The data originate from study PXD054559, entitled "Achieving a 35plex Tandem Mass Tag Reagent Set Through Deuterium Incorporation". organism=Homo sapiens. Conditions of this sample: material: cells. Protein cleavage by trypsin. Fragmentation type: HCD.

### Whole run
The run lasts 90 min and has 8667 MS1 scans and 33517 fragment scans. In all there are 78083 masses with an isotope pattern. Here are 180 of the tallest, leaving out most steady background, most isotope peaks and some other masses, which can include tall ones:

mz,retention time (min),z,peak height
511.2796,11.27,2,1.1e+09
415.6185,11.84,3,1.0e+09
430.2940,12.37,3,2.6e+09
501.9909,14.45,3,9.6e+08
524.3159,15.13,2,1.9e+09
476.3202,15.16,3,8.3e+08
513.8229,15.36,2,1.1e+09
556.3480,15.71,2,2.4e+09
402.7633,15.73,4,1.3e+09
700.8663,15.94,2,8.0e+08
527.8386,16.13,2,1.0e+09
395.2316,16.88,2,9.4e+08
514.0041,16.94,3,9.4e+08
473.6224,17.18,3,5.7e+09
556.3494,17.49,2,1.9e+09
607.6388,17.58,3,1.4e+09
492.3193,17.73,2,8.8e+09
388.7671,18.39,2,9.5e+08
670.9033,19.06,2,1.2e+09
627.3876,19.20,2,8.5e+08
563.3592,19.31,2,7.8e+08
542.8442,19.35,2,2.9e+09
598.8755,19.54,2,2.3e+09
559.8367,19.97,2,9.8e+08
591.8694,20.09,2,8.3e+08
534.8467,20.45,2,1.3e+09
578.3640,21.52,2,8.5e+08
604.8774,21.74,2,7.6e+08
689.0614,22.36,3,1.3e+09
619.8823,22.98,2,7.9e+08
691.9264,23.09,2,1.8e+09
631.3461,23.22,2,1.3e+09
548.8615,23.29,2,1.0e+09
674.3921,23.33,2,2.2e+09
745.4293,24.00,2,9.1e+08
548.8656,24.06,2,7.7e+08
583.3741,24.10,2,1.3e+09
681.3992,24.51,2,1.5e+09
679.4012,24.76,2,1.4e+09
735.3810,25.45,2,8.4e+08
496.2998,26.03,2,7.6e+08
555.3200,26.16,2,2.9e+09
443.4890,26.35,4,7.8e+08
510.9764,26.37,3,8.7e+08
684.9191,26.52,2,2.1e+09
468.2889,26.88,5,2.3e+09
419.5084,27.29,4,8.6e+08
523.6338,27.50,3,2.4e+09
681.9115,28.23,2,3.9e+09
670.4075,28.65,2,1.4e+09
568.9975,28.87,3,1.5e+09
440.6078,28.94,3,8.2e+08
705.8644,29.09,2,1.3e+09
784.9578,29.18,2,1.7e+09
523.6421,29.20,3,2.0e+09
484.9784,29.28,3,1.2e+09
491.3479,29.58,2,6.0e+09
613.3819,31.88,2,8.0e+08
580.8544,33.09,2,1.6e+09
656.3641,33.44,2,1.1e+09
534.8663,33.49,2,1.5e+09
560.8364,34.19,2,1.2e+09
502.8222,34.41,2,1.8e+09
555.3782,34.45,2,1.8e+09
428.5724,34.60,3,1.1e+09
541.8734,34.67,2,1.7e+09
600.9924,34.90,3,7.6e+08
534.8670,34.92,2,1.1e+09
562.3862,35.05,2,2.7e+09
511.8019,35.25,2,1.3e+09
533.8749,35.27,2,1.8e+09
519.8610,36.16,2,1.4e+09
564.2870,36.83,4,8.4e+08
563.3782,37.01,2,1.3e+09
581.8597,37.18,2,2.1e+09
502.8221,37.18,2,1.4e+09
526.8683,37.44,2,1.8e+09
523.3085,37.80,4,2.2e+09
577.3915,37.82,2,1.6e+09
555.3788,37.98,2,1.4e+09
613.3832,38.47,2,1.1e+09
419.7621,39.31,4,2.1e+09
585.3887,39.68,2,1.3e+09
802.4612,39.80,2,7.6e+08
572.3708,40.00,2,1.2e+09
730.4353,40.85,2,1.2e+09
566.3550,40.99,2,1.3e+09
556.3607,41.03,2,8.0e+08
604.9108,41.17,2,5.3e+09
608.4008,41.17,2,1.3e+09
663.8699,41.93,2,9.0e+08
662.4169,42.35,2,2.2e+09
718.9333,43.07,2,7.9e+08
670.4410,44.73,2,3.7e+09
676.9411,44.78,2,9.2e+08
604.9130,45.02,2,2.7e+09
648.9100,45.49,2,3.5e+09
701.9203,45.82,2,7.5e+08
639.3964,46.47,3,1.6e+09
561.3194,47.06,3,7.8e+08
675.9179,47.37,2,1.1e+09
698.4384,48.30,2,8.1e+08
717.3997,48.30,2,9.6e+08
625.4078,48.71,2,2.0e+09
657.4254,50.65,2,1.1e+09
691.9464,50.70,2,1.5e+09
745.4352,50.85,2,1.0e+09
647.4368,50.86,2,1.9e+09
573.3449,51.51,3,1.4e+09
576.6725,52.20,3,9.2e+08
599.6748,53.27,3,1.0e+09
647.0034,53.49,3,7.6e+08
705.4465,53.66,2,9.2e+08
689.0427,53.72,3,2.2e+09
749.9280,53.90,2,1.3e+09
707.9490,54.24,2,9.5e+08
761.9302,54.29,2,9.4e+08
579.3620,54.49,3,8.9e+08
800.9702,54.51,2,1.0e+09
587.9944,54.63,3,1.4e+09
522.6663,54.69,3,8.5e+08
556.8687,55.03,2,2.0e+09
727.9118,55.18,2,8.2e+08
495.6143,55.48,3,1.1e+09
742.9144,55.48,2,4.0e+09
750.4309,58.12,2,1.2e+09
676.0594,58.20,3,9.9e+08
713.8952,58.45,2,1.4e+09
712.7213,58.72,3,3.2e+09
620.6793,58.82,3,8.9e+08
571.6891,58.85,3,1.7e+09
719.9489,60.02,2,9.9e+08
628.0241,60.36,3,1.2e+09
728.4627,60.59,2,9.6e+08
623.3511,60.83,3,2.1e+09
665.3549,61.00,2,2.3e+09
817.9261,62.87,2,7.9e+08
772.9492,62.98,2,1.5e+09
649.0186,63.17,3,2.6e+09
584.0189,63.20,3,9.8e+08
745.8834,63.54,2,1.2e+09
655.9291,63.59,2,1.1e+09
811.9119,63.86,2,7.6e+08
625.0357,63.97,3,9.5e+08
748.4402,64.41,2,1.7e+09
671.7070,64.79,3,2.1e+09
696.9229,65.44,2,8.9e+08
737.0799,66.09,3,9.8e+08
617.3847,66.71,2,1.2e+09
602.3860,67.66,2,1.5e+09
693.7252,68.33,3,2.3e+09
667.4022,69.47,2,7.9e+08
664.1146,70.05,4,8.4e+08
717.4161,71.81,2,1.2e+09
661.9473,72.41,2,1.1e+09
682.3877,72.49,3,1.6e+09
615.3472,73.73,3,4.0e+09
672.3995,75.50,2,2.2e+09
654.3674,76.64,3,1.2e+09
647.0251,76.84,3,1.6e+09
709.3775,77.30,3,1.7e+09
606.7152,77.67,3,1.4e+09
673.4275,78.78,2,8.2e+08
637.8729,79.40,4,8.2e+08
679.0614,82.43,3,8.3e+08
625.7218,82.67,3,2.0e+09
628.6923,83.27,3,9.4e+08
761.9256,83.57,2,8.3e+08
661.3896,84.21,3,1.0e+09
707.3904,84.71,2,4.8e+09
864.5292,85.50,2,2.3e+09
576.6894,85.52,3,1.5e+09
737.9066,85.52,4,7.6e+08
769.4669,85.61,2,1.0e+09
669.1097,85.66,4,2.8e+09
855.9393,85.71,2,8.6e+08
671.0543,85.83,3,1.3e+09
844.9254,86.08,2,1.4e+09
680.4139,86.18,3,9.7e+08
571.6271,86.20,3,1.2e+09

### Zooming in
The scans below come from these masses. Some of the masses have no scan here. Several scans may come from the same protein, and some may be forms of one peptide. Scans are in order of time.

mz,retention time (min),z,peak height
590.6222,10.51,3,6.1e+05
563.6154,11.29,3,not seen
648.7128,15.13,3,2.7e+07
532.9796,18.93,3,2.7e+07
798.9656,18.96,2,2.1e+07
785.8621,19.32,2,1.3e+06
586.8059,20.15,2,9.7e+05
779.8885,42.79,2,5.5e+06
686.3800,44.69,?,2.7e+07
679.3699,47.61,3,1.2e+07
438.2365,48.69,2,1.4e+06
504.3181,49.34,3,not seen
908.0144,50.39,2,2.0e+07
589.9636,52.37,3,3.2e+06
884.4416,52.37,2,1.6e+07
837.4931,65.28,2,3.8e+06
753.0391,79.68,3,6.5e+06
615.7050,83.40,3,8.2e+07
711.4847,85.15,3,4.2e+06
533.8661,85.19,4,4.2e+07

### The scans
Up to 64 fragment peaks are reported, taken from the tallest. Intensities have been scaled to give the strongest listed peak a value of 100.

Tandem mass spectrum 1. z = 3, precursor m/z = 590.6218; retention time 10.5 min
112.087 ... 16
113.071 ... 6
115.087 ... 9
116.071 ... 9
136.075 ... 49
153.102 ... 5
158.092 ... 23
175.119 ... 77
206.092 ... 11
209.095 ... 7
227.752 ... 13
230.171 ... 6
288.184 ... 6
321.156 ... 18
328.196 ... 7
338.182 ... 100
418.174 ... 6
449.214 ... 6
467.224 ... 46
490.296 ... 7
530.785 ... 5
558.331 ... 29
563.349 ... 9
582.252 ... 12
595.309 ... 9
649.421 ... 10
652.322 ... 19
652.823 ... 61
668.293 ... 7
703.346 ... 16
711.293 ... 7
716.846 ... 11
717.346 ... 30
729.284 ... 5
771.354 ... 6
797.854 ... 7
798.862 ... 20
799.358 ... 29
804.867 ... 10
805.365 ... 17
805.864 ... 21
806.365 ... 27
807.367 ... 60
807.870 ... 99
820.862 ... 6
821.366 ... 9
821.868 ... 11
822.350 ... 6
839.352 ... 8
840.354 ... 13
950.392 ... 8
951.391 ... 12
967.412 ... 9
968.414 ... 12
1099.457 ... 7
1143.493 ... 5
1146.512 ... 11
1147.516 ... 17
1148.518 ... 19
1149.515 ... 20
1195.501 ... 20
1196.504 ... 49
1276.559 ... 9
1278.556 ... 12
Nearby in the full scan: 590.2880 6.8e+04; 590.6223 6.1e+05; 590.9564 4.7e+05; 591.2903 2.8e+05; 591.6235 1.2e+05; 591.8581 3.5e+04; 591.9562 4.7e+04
Peak labels: y2 338.18; y1 175.12; immonium Y 136.08; y3 467.22; b2-NH3 558.33; y1-NH3 158.09; y9 1195.50; b8++ 652.32; y2-NH3 321.16; immonium R-NH3 112.09; y4 582.25; b9++ 716.85; y7 967.41; y6 839.35; y7-NH3 950.39; b3-NH3++ 328.20; y5 711.29; y3-H2O 449.21; b2++ 288.18; int. PMQQED 729.28
Call: (+304.21)-NRPMQQEDEYR 0.99
From: Autophagy-related protein 2 homolog B (ATG2B, Q96BY7)

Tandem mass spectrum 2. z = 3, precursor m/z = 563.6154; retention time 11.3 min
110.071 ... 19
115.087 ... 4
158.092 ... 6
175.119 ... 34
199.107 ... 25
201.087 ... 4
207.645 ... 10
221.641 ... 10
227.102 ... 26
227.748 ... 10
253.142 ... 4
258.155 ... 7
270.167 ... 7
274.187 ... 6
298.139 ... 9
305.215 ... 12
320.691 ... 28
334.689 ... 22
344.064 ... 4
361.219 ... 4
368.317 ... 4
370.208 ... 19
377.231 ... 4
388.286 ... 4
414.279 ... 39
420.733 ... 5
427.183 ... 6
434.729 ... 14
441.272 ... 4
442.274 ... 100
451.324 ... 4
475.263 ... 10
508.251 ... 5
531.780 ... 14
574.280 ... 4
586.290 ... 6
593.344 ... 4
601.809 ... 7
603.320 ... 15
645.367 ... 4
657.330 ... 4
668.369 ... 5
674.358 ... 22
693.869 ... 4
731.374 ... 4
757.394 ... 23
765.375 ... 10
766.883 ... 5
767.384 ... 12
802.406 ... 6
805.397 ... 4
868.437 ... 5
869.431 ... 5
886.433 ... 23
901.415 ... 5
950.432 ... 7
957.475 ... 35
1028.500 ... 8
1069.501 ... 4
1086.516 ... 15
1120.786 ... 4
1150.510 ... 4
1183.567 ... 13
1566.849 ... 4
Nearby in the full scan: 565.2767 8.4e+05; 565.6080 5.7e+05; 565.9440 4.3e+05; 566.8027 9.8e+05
Peak labels: b1 442.27; a1 414.28; y9-CH4SO 957.48; y1 175.12; int. PE 227.10; int. PE-CO 199.11; y7-CH4SO 757.39; y8-CH4SO 886.43; y6 674.36; b3++ 334.69; immonium H 110.07; b4++ 370.21; y5 603.32; b7 1086.52; b5++ 434.73; y11-CH4SO 1183.57; intact tag 305.22; y4 475.26; b1++ 221.64; int. PEA 298.14; y8 950.43; b2++ 270.17; y1-NH3 158.09; int. PEAE 427.18; y5-NH3 586.29; y2 274.19; b6++ 508.25; b5 868.44; b3 668.37; int. EA 201.09; y10 1150.51; y3 361.22; y6-NH3 657.33
Call: (+304.21)-HPEAEM(+15.99)AQNSVR 0.99
From: Junction plakoglobin (JUP, P14923)

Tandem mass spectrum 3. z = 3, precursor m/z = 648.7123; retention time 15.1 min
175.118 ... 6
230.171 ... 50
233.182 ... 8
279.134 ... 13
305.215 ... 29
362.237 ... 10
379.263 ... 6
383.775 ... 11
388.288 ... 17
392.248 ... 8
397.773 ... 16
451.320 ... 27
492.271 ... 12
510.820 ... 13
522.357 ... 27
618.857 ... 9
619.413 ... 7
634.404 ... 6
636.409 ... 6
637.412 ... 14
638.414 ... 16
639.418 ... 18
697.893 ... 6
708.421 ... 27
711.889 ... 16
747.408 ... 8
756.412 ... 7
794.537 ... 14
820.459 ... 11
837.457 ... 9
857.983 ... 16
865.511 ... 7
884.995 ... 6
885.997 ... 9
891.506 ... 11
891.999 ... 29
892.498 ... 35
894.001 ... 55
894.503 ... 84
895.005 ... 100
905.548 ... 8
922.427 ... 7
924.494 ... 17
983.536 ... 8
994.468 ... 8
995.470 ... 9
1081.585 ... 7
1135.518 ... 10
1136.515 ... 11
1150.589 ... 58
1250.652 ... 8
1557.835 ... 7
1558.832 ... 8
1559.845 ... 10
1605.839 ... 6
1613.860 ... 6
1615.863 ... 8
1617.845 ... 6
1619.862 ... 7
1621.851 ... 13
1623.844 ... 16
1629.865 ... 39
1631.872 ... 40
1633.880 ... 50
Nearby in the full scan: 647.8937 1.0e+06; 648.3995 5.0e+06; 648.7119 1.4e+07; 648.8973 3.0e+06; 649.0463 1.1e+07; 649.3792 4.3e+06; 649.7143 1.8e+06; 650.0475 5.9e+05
Peak labels: y8 1150.59; intact tag 305.22; y1 451.32; y4 708.42; y2 522.36; y6 924.49; b2++ 397.77; b8++ 711.89; b2 794.54; b4++ 510.82; b1 362.24; y5 837.46; b6++ 618.86; b9++ 747.41
Call: (+304.21)-GK(+304.21)PESEGEAK(+304.21) 0.99
From: Transcription elongation factor A protein-like 4 (TCEAL4, Q96EI5)

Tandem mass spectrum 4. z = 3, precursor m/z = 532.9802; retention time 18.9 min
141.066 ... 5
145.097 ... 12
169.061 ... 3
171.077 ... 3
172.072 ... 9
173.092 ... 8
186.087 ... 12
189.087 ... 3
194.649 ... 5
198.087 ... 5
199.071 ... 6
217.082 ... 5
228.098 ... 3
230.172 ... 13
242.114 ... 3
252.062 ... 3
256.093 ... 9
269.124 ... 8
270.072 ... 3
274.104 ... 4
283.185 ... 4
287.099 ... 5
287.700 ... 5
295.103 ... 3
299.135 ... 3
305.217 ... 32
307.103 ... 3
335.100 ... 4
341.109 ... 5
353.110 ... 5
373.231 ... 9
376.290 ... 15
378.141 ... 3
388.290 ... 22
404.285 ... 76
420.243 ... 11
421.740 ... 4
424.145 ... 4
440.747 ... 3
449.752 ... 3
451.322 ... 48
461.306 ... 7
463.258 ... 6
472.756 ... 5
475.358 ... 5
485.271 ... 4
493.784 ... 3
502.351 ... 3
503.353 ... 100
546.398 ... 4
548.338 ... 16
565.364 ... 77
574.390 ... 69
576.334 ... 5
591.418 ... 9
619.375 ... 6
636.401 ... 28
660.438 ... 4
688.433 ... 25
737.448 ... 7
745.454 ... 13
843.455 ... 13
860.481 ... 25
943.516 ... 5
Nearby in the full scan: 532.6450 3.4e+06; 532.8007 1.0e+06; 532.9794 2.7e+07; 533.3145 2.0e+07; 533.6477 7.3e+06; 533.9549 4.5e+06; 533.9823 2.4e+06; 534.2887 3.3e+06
Peak labels: b2 503.35; y2 565.36; b1 404.29; b3 574.39; y1 451.32; intact tag 305.22; y3 636.40; b4 688.43; b6 860.48; y2-NH3 548.34; a1 376.29; b5 745.45; b6-NH3 843.46; int. AN 186.09; int. TA-CO 145.10; int. GDT-H2O 256.09; int. NG 172.07; int. TA 173.09; y4 737.45; int. DT-H2O 199.07; y3-NH3 619.38; int. DT 217.08; a2 475.36; b7-H2O 943.52; int. NGD 287.10; int. GDT 274.10; a4 660.44; y2++ 283.19; a3 546.40; int. DT-CO 189.09
Call: (+304.21)-VVANGDTANK(+304.21) 0.99
From: Methylthioribose-1-phosphate isomerase (MRI1, Q9BV20)

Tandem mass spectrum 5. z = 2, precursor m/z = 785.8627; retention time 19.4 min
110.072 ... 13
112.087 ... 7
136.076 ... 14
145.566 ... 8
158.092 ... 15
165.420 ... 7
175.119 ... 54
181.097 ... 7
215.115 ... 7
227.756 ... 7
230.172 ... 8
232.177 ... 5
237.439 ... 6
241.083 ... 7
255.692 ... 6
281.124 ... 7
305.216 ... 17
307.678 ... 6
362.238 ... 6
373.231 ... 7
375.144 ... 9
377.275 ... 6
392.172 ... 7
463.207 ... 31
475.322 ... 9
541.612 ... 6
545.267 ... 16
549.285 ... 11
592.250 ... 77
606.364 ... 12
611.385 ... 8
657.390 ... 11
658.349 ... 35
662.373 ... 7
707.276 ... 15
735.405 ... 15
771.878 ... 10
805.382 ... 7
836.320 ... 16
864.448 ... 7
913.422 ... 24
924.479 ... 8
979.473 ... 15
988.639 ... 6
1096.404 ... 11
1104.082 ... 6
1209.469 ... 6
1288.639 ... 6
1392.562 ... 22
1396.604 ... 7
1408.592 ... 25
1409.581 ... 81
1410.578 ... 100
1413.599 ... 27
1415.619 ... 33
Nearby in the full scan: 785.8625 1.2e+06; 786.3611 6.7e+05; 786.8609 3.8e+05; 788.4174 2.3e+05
Peak labels: y5 592.25; y1 175.12; y4 463.21; intact tag 305.22; y7 836.32; b6 979.47; y6 707.28; y1-NH3 158.09; b4 735.41; b3 606.36; y9 1096.40; b2 475.32; y3-NH3 375.14; y2-NH3 215.12; immonium R-NH3 112.09; y3 392.17; b5 864.45; b10 1396.60; b1 362.24
Call: (+304.21)-GIMEEDEAC(+57.02)GR 0.99
From: Junction plakoglobin (JUP, P14923)

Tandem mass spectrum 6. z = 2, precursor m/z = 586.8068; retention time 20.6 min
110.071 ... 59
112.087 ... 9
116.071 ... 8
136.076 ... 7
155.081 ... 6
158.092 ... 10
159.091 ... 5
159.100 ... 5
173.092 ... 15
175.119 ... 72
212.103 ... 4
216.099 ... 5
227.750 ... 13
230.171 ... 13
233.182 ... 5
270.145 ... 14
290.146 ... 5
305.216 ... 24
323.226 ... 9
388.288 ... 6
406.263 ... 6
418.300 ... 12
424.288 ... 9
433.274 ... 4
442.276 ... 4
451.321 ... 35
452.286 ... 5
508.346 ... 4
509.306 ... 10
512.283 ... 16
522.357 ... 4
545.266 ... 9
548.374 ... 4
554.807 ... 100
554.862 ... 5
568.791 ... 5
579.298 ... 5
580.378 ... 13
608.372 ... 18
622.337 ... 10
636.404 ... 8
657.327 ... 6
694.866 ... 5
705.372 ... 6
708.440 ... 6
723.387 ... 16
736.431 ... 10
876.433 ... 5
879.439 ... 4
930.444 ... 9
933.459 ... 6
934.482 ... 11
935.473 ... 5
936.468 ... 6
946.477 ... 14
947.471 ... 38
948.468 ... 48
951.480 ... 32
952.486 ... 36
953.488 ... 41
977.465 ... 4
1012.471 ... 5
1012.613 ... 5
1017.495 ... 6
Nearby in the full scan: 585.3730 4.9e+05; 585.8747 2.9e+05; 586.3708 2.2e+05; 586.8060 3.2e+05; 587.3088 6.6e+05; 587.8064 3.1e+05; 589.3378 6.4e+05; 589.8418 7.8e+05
Peak labels: precursor-CH4SO++ 554.81; y1 175.12; intact tag 305.22; b3 608.37; a3 580.38; b2 509.31; b4 736.43; y1-NH3 158.09; a1 424.29; immonium R-NH3 112.09; y6-CH4SO 657.33; a4 708.44; y2 290.15; b1 452.29
Call: (+304.21)-FGVQM(+15.99)DR 0.98
From: Src substrate cortactin (CTTN, Q14247)

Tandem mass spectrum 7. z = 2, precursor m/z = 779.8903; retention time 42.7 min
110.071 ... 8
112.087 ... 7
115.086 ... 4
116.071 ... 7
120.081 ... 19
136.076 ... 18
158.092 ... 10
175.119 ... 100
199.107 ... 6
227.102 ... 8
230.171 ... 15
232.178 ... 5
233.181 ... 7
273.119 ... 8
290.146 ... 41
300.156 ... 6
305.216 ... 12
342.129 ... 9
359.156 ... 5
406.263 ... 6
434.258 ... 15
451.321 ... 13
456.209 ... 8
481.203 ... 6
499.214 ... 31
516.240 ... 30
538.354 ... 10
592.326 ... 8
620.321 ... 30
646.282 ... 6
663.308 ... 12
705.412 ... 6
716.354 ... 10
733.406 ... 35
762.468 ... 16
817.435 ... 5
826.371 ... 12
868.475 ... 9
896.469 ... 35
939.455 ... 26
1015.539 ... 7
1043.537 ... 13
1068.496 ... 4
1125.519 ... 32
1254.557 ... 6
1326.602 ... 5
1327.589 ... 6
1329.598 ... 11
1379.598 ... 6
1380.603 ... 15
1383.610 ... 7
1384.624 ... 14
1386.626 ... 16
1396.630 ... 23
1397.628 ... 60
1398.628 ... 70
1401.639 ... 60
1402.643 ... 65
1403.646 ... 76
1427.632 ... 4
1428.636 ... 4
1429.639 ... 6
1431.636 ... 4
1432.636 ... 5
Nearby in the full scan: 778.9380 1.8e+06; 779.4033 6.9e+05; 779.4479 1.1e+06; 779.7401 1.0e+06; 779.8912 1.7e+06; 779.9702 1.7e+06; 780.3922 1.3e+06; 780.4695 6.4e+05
Peak labels: y1 175.12; y2 290.15; b5 896.47; b4 733.41; y9 1125.52; y4-NH3 499.21; y4 516.24; b3 620.32; y7 939.46; immonium F 120.08; immonium Y 136.08; b1 434.26; b6 1043.54; intact tag 305.22; y6 826.37; y5 663.31; y1-NH3 158.09; int. PED 342.13; a5 868.48; a3 592.33; int. PE 227.10; y2-NH3 273.12; immonium R-NH3 112.09; a6 1015.54; y5-NH3 646.28; int. PE-CO 199.11; int. GEL 300.16; a1 406.26; a4 705.41; y8 1068.50
Call: (+304.21)-EGELYFPEDR 0.99
From: TAF6-like RNA polymerase II p300/CBP-associated factor-associated factor 65 kDa subunit 6L (TAF6L, Q9Y6J9)

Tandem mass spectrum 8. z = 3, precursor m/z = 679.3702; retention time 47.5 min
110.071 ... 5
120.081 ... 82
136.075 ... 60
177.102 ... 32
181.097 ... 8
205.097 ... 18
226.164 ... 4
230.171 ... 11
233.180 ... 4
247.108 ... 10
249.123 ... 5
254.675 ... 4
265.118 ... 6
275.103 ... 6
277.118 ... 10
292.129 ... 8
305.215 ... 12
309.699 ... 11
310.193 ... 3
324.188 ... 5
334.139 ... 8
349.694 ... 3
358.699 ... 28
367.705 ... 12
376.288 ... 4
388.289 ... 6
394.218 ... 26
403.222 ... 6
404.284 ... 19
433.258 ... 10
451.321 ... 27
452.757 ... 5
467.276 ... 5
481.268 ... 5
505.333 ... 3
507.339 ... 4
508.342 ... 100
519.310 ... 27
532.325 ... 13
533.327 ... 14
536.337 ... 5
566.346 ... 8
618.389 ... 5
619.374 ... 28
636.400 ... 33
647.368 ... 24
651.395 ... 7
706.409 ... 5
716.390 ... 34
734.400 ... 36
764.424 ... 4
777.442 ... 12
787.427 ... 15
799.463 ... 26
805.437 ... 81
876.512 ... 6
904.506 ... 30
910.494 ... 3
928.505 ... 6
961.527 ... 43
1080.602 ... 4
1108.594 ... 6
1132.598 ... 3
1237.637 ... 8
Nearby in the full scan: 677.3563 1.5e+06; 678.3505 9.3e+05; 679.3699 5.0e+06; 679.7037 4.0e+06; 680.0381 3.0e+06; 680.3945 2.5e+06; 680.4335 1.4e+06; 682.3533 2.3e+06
Peak labels: y2 508.34; immonium F 120.08; b5 805.44; immonium Y 136.08; b7 961.53; b4 734.40; b4-H2O 716.39; y3 636.40; int. GF-CO 177.10; b6 904.51; a3 619.37; y1 451.32; b2 519.31; y4 799.46; b3 647.37; b1 404.28; int. GF 205.10; b5-H2O 787.43; intact tag 305.22; a5 777.44; int. FE 277.12; int. YQ 292.13; int. GFE 334.14; b9 1237.64; y5 928.51; b8 1108.59; a6 876.51; y3-H2O 618.39; a4 706.41; int. FE-CO 249.12; a1 376.29; y1++ 226.16; a8 1080.60; y2++ 254.68; y7 1132.60; y5-H2O 910.49; y3-NH3++ 310.19
Call: (+304.21)-VDQSAVGFEYQGK(+304.21) 0.99
From: Src substrate cortactin (CTTN, Q14247)

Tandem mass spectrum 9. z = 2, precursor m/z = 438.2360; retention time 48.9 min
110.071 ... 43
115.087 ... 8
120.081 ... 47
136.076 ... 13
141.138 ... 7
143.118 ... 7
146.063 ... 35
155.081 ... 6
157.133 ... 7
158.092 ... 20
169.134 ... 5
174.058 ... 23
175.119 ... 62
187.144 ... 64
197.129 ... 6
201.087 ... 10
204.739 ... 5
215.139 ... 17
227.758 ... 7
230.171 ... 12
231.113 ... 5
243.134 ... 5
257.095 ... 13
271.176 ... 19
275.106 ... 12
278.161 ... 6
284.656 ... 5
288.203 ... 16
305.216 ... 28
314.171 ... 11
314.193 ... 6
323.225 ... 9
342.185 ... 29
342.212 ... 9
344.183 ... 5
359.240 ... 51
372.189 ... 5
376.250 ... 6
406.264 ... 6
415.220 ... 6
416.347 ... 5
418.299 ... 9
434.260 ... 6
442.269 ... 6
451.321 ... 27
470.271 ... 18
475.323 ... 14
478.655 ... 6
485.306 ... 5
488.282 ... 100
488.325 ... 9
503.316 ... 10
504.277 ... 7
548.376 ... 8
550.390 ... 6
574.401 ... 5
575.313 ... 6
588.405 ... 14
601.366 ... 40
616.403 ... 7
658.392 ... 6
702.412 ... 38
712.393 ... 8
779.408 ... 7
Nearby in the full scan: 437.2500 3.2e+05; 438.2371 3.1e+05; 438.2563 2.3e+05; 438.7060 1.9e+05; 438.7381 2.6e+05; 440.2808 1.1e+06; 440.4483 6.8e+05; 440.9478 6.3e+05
Peak labels: y4 488.28; int. TL-CO 187.14; y1 175.12; y3 359.24; y5 601.37; y6 702.41; a1 146.06; b1 174.06; y1-NH3 158.09; y2-NH3 271.18; y4-H2O 470.27; int. TL 215.14; y2 288.20; b2-H2O 257.10; b2 275.11; int. LEA 314.17; int. EA 201.09; y3-NH3 342.21; int. TLEA 415.22; int. TL-H2O 197.13; int. LE 243.13; int. TLE 344.18
Call: (+42.01)-MTLEAIR 0.99
From: Methylthioribose-1-phosphate isomerase (MRI1, Q9BV20)

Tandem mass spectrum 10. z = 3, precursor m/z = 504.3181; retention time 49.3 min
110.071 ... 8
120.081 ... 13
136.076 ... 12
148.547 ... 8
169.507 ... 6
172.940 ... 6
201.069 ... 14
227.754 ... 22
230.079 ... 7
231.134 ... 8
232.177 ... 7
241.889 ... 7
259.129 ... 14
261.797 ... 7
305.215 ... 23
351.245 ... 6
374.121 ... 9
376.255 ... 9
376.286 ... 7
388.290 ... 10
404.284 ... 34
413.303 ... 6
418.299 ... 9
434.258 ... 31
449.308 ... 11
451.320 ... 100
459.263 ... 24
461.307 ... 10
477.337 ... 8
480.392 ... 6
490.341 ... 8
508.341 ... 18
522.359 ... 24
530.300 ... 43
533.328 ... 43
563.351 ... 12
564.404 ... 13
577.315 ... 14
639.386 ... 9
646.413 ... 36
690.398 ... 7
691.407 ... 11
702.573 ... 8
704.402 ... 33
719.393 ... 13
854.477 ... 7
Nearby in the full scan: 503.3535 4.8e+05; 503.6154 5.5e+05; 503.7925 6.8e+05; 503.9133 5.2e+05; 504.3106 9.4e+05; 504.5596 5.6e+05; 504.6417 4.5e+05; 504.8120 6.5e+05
Peak labels: -
Call: no confident match

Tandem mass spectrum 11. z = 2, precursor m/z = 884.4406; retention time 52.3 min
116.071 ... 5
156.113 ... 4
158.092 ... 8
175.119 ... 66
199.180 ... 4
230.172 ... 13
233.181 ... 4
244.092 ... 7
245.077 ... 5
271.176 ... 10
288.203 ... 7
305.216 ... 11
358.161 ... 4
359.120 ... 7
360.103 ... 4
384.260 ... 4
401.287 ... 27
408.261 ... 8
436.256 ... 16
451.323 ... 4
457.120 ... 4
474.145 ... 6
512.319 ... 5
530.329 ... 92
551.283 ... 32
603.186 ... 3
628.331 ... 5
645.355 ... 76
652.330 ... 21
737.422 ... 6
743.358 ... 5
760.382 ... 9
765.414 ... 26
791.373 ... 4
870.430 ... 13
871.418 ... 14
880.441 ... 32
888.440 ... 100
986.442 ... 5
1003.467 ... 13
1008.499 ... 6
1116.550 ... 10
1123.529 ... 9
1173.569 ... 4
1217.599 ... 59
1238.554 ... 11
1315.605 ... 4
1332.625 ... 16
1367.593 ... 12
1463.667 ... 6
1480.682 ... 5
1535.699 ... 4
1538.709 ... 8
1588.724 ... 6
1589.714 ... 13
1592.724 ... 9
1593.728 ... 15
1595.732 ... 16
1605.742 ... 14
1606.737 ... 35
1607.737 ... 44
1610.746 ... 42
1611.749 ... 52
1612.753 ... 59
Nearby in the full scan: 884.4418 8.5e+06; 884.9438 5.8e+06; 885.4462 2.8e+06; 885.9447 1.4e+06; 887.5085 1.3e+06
Peak labels: y7 888.44; y4 530.33; y5 645.36; y1 175.12; y10 1217.60; b2 551.28; b5 880.44; y3 401.29; b4 765.41; b3 652.33; b1 436.26; y11 1332.63; y7-NH3 871.42; y7-H2O 870.43; y8 1003.47; b9 1367.59; b8 1238.55; intact tag 305.22; y2-NH3 271.18; y9 1116.55; b7 1123.53; y6 760.38; a1 408.26; y1-NH3 158.09; int. DQ 244.09; y2 288.20; int. DQD 359.12; int. DQDD 474.15; b6 1008.50; a4 737.42; y5-NH3 628.33; int. DE 245.08; y8-NH3 986.44; y4-H2O 512.32; y6-NH3 743.36; b10 1480.68; int. DEL 358.16; y3-NH3 384.26; int. DDE 360.10; y11-NH3 1315.61
Call: (+304.21)-MDTIDQDDELIR 0.99
From: Ubiquitin carboxyl-terminal hydrolase 9X (USP9X, Q93008)

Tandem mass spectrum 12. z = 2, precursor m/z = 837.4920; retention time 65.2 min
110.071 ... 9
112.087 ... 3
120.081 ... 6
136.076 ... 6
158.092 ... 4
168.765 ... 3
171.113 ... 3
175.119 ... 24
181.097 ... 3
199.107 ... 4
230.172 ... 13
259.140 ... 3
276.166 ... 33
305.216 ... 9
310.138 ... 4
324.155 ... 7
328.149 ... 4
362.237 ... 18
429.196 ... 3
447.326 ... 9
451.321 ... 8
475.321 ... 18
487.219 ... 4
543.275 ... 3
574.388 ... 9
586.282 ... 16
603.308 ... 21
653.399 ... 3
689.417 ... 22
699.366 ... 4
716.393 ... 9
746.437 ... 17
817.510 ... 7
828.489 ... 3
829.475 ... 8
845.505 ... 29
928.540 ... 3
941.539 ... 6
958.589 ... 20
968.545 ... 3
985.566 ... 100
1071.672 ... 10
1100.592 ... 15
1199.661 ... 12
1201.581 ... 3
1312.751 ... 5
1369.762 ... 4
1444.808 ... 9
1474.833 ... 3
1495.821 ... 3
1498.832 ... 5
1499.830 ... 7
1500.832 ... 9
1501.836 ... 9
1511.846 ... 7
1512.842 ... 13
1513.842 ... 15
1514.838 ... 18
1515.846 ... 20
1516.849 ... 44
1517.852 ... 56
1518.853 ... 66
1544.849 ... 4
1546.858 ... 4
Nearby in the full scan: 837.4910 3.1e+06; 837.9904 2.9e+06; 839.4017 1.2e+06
Peak labels: y9 985.57; y2 276.17; b6 845.51; y1 175.12; b4 689.42; y5 603.31; b7 958.59; b1 362.24; b2 475.32; b5 746.44; y5-NH3 586.28; y10 1100.59; y11 1199.66; b8 1071.67; intact tag 305.22; y6 716.39; b3 574.39; a2 447.33; y7 829.48; a6 817.51; y12 1312.75; int. PT 199.11; y6-NH3 699.37; y1-NH3 158.09; int. PTE-H2O 310.14; int. PTE 328.15; immonium R-NH3 112.09; y2-NH3 259.14; int. PT-H2O 181.10; int. PTET 429.20; precursor-H2O++ 828.49; y8 928.54; int. PT-CO 171.11; y9-NH3 968.55
Call: (+304.21)-GIVN(+0.98)GVILPTETR 0.99
From: Autophagy-related protein 2 homolog B (ATG2B, Q96BY7)

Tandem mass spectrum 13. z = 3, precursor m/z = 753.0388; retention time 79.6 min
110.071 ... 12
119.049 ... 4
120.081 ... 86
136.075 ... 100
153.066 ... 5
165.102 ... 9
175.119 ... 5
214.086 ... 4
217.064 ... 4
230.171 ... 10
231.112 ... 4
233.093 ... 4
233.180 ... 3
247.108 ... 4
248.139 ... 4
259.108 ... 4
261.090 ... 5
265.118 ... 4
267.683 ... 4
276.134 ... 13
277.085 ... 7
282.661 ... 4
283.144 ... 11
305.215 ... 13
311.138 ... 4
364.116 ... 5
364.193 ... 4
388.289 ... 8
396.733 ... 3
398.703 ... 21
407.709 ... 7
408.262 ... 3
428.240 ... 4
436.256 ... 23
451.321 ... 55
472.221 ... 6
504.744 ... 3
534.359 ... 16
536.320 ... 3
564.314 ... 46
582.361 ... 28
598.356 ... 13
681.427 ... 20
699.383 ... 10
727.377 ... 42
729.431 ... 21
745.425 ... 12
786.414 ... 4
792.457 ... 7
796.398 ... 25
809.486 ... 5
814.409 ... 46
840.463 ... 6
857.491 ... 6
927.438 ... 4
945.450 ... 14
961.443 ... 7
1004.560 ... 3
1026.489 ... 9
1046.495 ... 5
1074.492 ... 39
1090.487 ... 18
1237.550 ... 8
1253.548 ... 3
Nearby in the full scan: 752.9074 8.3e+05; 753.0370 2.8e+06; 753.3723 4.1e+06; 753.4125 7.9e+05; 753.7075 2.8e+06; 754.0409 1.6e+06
Peak labels: immonium Y 136.08; immonium F 120.08; y1 451.32; b2 564.31; b4 814.41; b3 727.38; y2 582.36; b4-H2O 796.40; b1 436.26; y3 729.43; b6 1090.49; int. FQ 276.13; intact tag 305.22; int. YF-CO 283.14; a3 699.38; b6-CH4SO 1026.49; int. M(+15.99)E 277.09; b5 961.44; y4-NH3 840.46; y4 857.49; int. SM(+15.99)E 364.12; a4 786.41; int. FQ-CO 248.14; int. YF 311.14; b7 1253.55; y5 1004.56; a2 536.32; a1 408.26
Call: (+304.21)-MQYSM(+15.99)EYFQFMK(+304.21) 0.99
From: Ubiquitin carboxyl-terminal hydrolase 9X (USP9X, Q93008)

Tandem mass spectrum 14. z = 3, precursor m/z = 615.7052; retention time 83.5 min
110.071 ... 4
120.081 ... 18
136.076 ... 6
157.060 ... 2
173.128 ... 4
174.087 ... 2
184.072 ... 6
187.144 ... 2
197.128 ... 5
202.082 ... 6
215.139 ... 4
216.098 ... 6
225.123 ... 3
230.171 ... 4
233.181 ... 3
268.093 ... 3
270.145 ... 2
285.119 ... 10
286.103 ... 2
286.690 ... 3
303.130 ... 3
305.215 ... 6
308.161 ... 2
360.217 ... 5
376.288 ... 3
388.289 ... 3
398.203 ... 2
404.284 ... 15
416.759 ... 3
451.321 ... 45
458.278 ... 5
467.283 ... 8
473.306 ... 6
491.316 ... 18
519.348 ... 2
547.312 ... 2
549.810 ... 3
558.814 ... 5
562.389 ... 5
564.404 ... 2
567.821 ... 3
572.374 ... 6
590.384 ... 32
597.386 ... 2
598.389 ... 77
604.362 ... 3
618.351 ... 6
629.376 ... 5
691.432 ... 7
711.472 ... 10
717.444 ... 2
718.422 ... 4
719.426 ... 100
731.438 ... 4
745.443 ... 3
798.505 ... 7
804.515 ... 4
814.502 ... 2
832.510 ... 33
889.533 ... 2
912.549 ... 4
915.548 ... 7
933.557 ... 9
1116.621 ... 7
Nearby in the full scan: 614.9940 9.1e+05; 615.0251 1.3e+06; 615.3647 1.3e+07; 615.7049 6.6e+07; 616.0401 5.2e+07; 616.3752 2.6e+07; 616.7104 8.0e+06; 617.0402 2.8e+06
Peak labels: b4 719.43; y2 598.39; y1 451.32; b5 832.51; b3 590.38; b2 491.32; immonium F 120.08; b1 404.28; y3 711.47; int. TNS-H2O 285.12; b6 933.56; b6-H2O 915.55; a4 691.43; y4 798.51; b8-H2O 1116.62; b3-H2O 572.37; int. TN 216.10; int. NS-H2O 184.07; intact tag 305.22; b2-H2O 473.31; int. NS 202.08; int. LT-H2O 197.13; a3 562.39; int. LT 215.14; a5 804.52; y5 912.55; int. TNS 303.13; a1 376.29; int. NS-CO 174.09; b5-H2O 814.50; int. LT-CO 187.14
Call: (+304.21)-VSVELTNSLFK(+304.21) 0.99
From: Junction plakoglobin (JUP, P14923)

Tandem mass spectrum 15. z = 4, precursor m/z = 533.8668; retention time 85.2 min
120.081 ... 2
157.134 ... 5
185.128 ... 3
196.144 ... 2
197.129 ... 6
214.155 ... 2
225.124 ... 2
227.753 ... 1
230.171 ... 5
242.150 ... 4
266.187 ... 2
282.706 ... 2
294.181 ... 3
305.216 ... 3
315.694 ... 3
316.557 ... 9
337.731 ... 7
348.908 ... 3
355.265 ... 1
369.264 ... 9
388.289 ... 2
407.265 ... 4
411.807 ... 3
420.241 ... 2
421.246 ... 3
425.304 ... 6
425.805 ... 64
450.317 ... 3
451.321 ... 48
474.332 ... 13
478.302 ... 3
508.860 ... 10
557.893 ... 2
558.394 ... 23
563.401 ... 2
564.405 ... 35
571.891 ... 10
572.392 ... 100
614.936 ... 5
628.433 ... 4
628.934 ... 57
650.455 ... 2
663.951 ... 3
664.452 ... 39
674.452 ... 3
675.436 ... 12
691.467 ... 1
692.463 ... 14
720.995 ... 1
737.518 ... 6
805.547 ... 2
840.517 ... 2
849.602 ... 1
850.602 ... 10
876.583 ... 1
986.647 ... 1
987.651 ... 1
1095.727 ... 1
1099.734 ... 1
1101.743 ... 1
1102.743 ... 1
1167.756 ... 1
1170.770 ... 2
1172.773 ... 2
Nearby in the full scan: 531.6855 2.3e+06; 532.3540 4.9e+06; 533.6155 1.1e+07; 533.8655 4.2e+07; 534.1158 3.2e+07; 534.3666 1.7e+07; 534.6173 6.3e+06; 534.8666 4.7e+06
Peak labels: b5++ 572.39; b2++ 425.81; b6++ 628.93; y1 451.32; b7++ 664.45; y2 564.41; y3 692.46; b3++ 474.33; y3-NH3 675.44; b2 850.60; b1++ 369.26; int. PV 197.13; b1 737.52; int. LA-CO 157.13; int. IQ 242.15; int. LPPV 407.27; int. PPV 294.18; int. PPVLA 478.30; intact tag 305.22; int. LA 185.13; y3-H2O 674.45; y4 805.55; int. IQ-CO 214.16; y2++ 282.71; b8++ 721.00; y5 876.58
Call: (+304.21)-K(+304.21)LPPVLAIQLK(+304.21) 0.99
From: Ubiquitin carboxyl-terminal hydrolase 9X (USP9X, Q93008)

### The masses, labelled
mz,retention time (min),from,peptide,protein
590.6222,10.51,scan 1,(+304.21)-NRPMQQEDEYR,ATG2B
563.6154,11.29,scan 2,(+304.21)-HPEAEM(+15.99)AQNSVR,JUP
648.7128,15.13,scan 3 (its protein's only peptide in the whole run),(+304.21)-GK(+304.21)PESEGEAK(+304.21),TCEAL4 (rests on one peptide)
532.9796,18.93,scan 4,(+304.21)-VVANGDTANK(+304.21),MRI1
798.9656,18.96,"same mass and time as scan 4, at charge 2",(+304.21)-VVANGDTANK(+304.21),MRI1
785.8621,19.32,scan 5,(+304.21)-GIMEEDEAC(+57.02)GR,JUP
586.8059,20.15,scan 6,(+304.21)-FGVQM(+15.99)DR,CTTN
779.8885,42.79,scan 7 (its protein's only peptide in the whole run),(+304.21)-EGELYFPEDR,TAF6L (rests on one peptide)
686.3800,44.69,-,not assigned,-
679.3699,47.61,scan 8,(+304.21)-VDQSAVGFEYQGK(+304.21),CTTN
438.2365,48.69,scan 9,(+42.01)-MTLEAIR,MRI1
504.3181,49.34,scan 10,not assigned,-
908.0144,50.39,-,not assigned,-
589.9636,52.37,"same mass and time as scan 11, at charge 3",(+304.21)-MDTIDQDDELIR,USP9X
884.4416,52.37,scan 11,(+304.21)-MDTIDQDDELIR,USP9X
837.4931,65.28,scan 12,(+304.21)-GIVN(+0.98)GVILPTETR,ATG2B
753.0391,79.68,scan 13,(+304.21)-MQYSM(+15.99)EYFQFMK(+304.21),USP9X
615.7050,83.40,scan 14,(+304.21)-VSVELTNSLFK(+304.21),JUP
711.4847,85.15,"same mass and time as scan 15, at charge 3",(+304.21)-K(+304.21)LPPVLAIQLK(+304.21),USP9X
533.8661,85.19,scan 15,(+304.21)-K(+304.21)LPPVLAIQLK(+304.21),USP9X

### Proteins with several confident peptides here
- Scans 1 and 12: 2 peptides of Autophagy-related protein 2 homolog B (ATG2B, Q96BY7). These scans cover residues 355-365 and 1121-1133 of its 2078 residues.
- Scans 2, 5 and 14: 3 peptides of Junction plakoglobin (JUP, P14923). These scans cover residues 41-51, 466-477 and 664-674 of its 745 residues.
- Scans 4 and 9: 2 peptides of Methylthioribose-1-phosphate isomerase (MRI1, Q9BV20). These scans cover residues 1-7 and 250-259 of its 369 residues.
- Scans 6 and 8: 2 peptides of Src substrate cortactin (CTTN, Q14247). These scans cover residues 125-144 of its 550 residues.
- Scans 11, 13 and 15: 3 peptides of Ubiquitin carboxyl-terminal hydrolase 9X (USP9X, Q93008). These scans cover residues 1788-1798, 1956-1967 and 2003-2014 of its 2554 residues.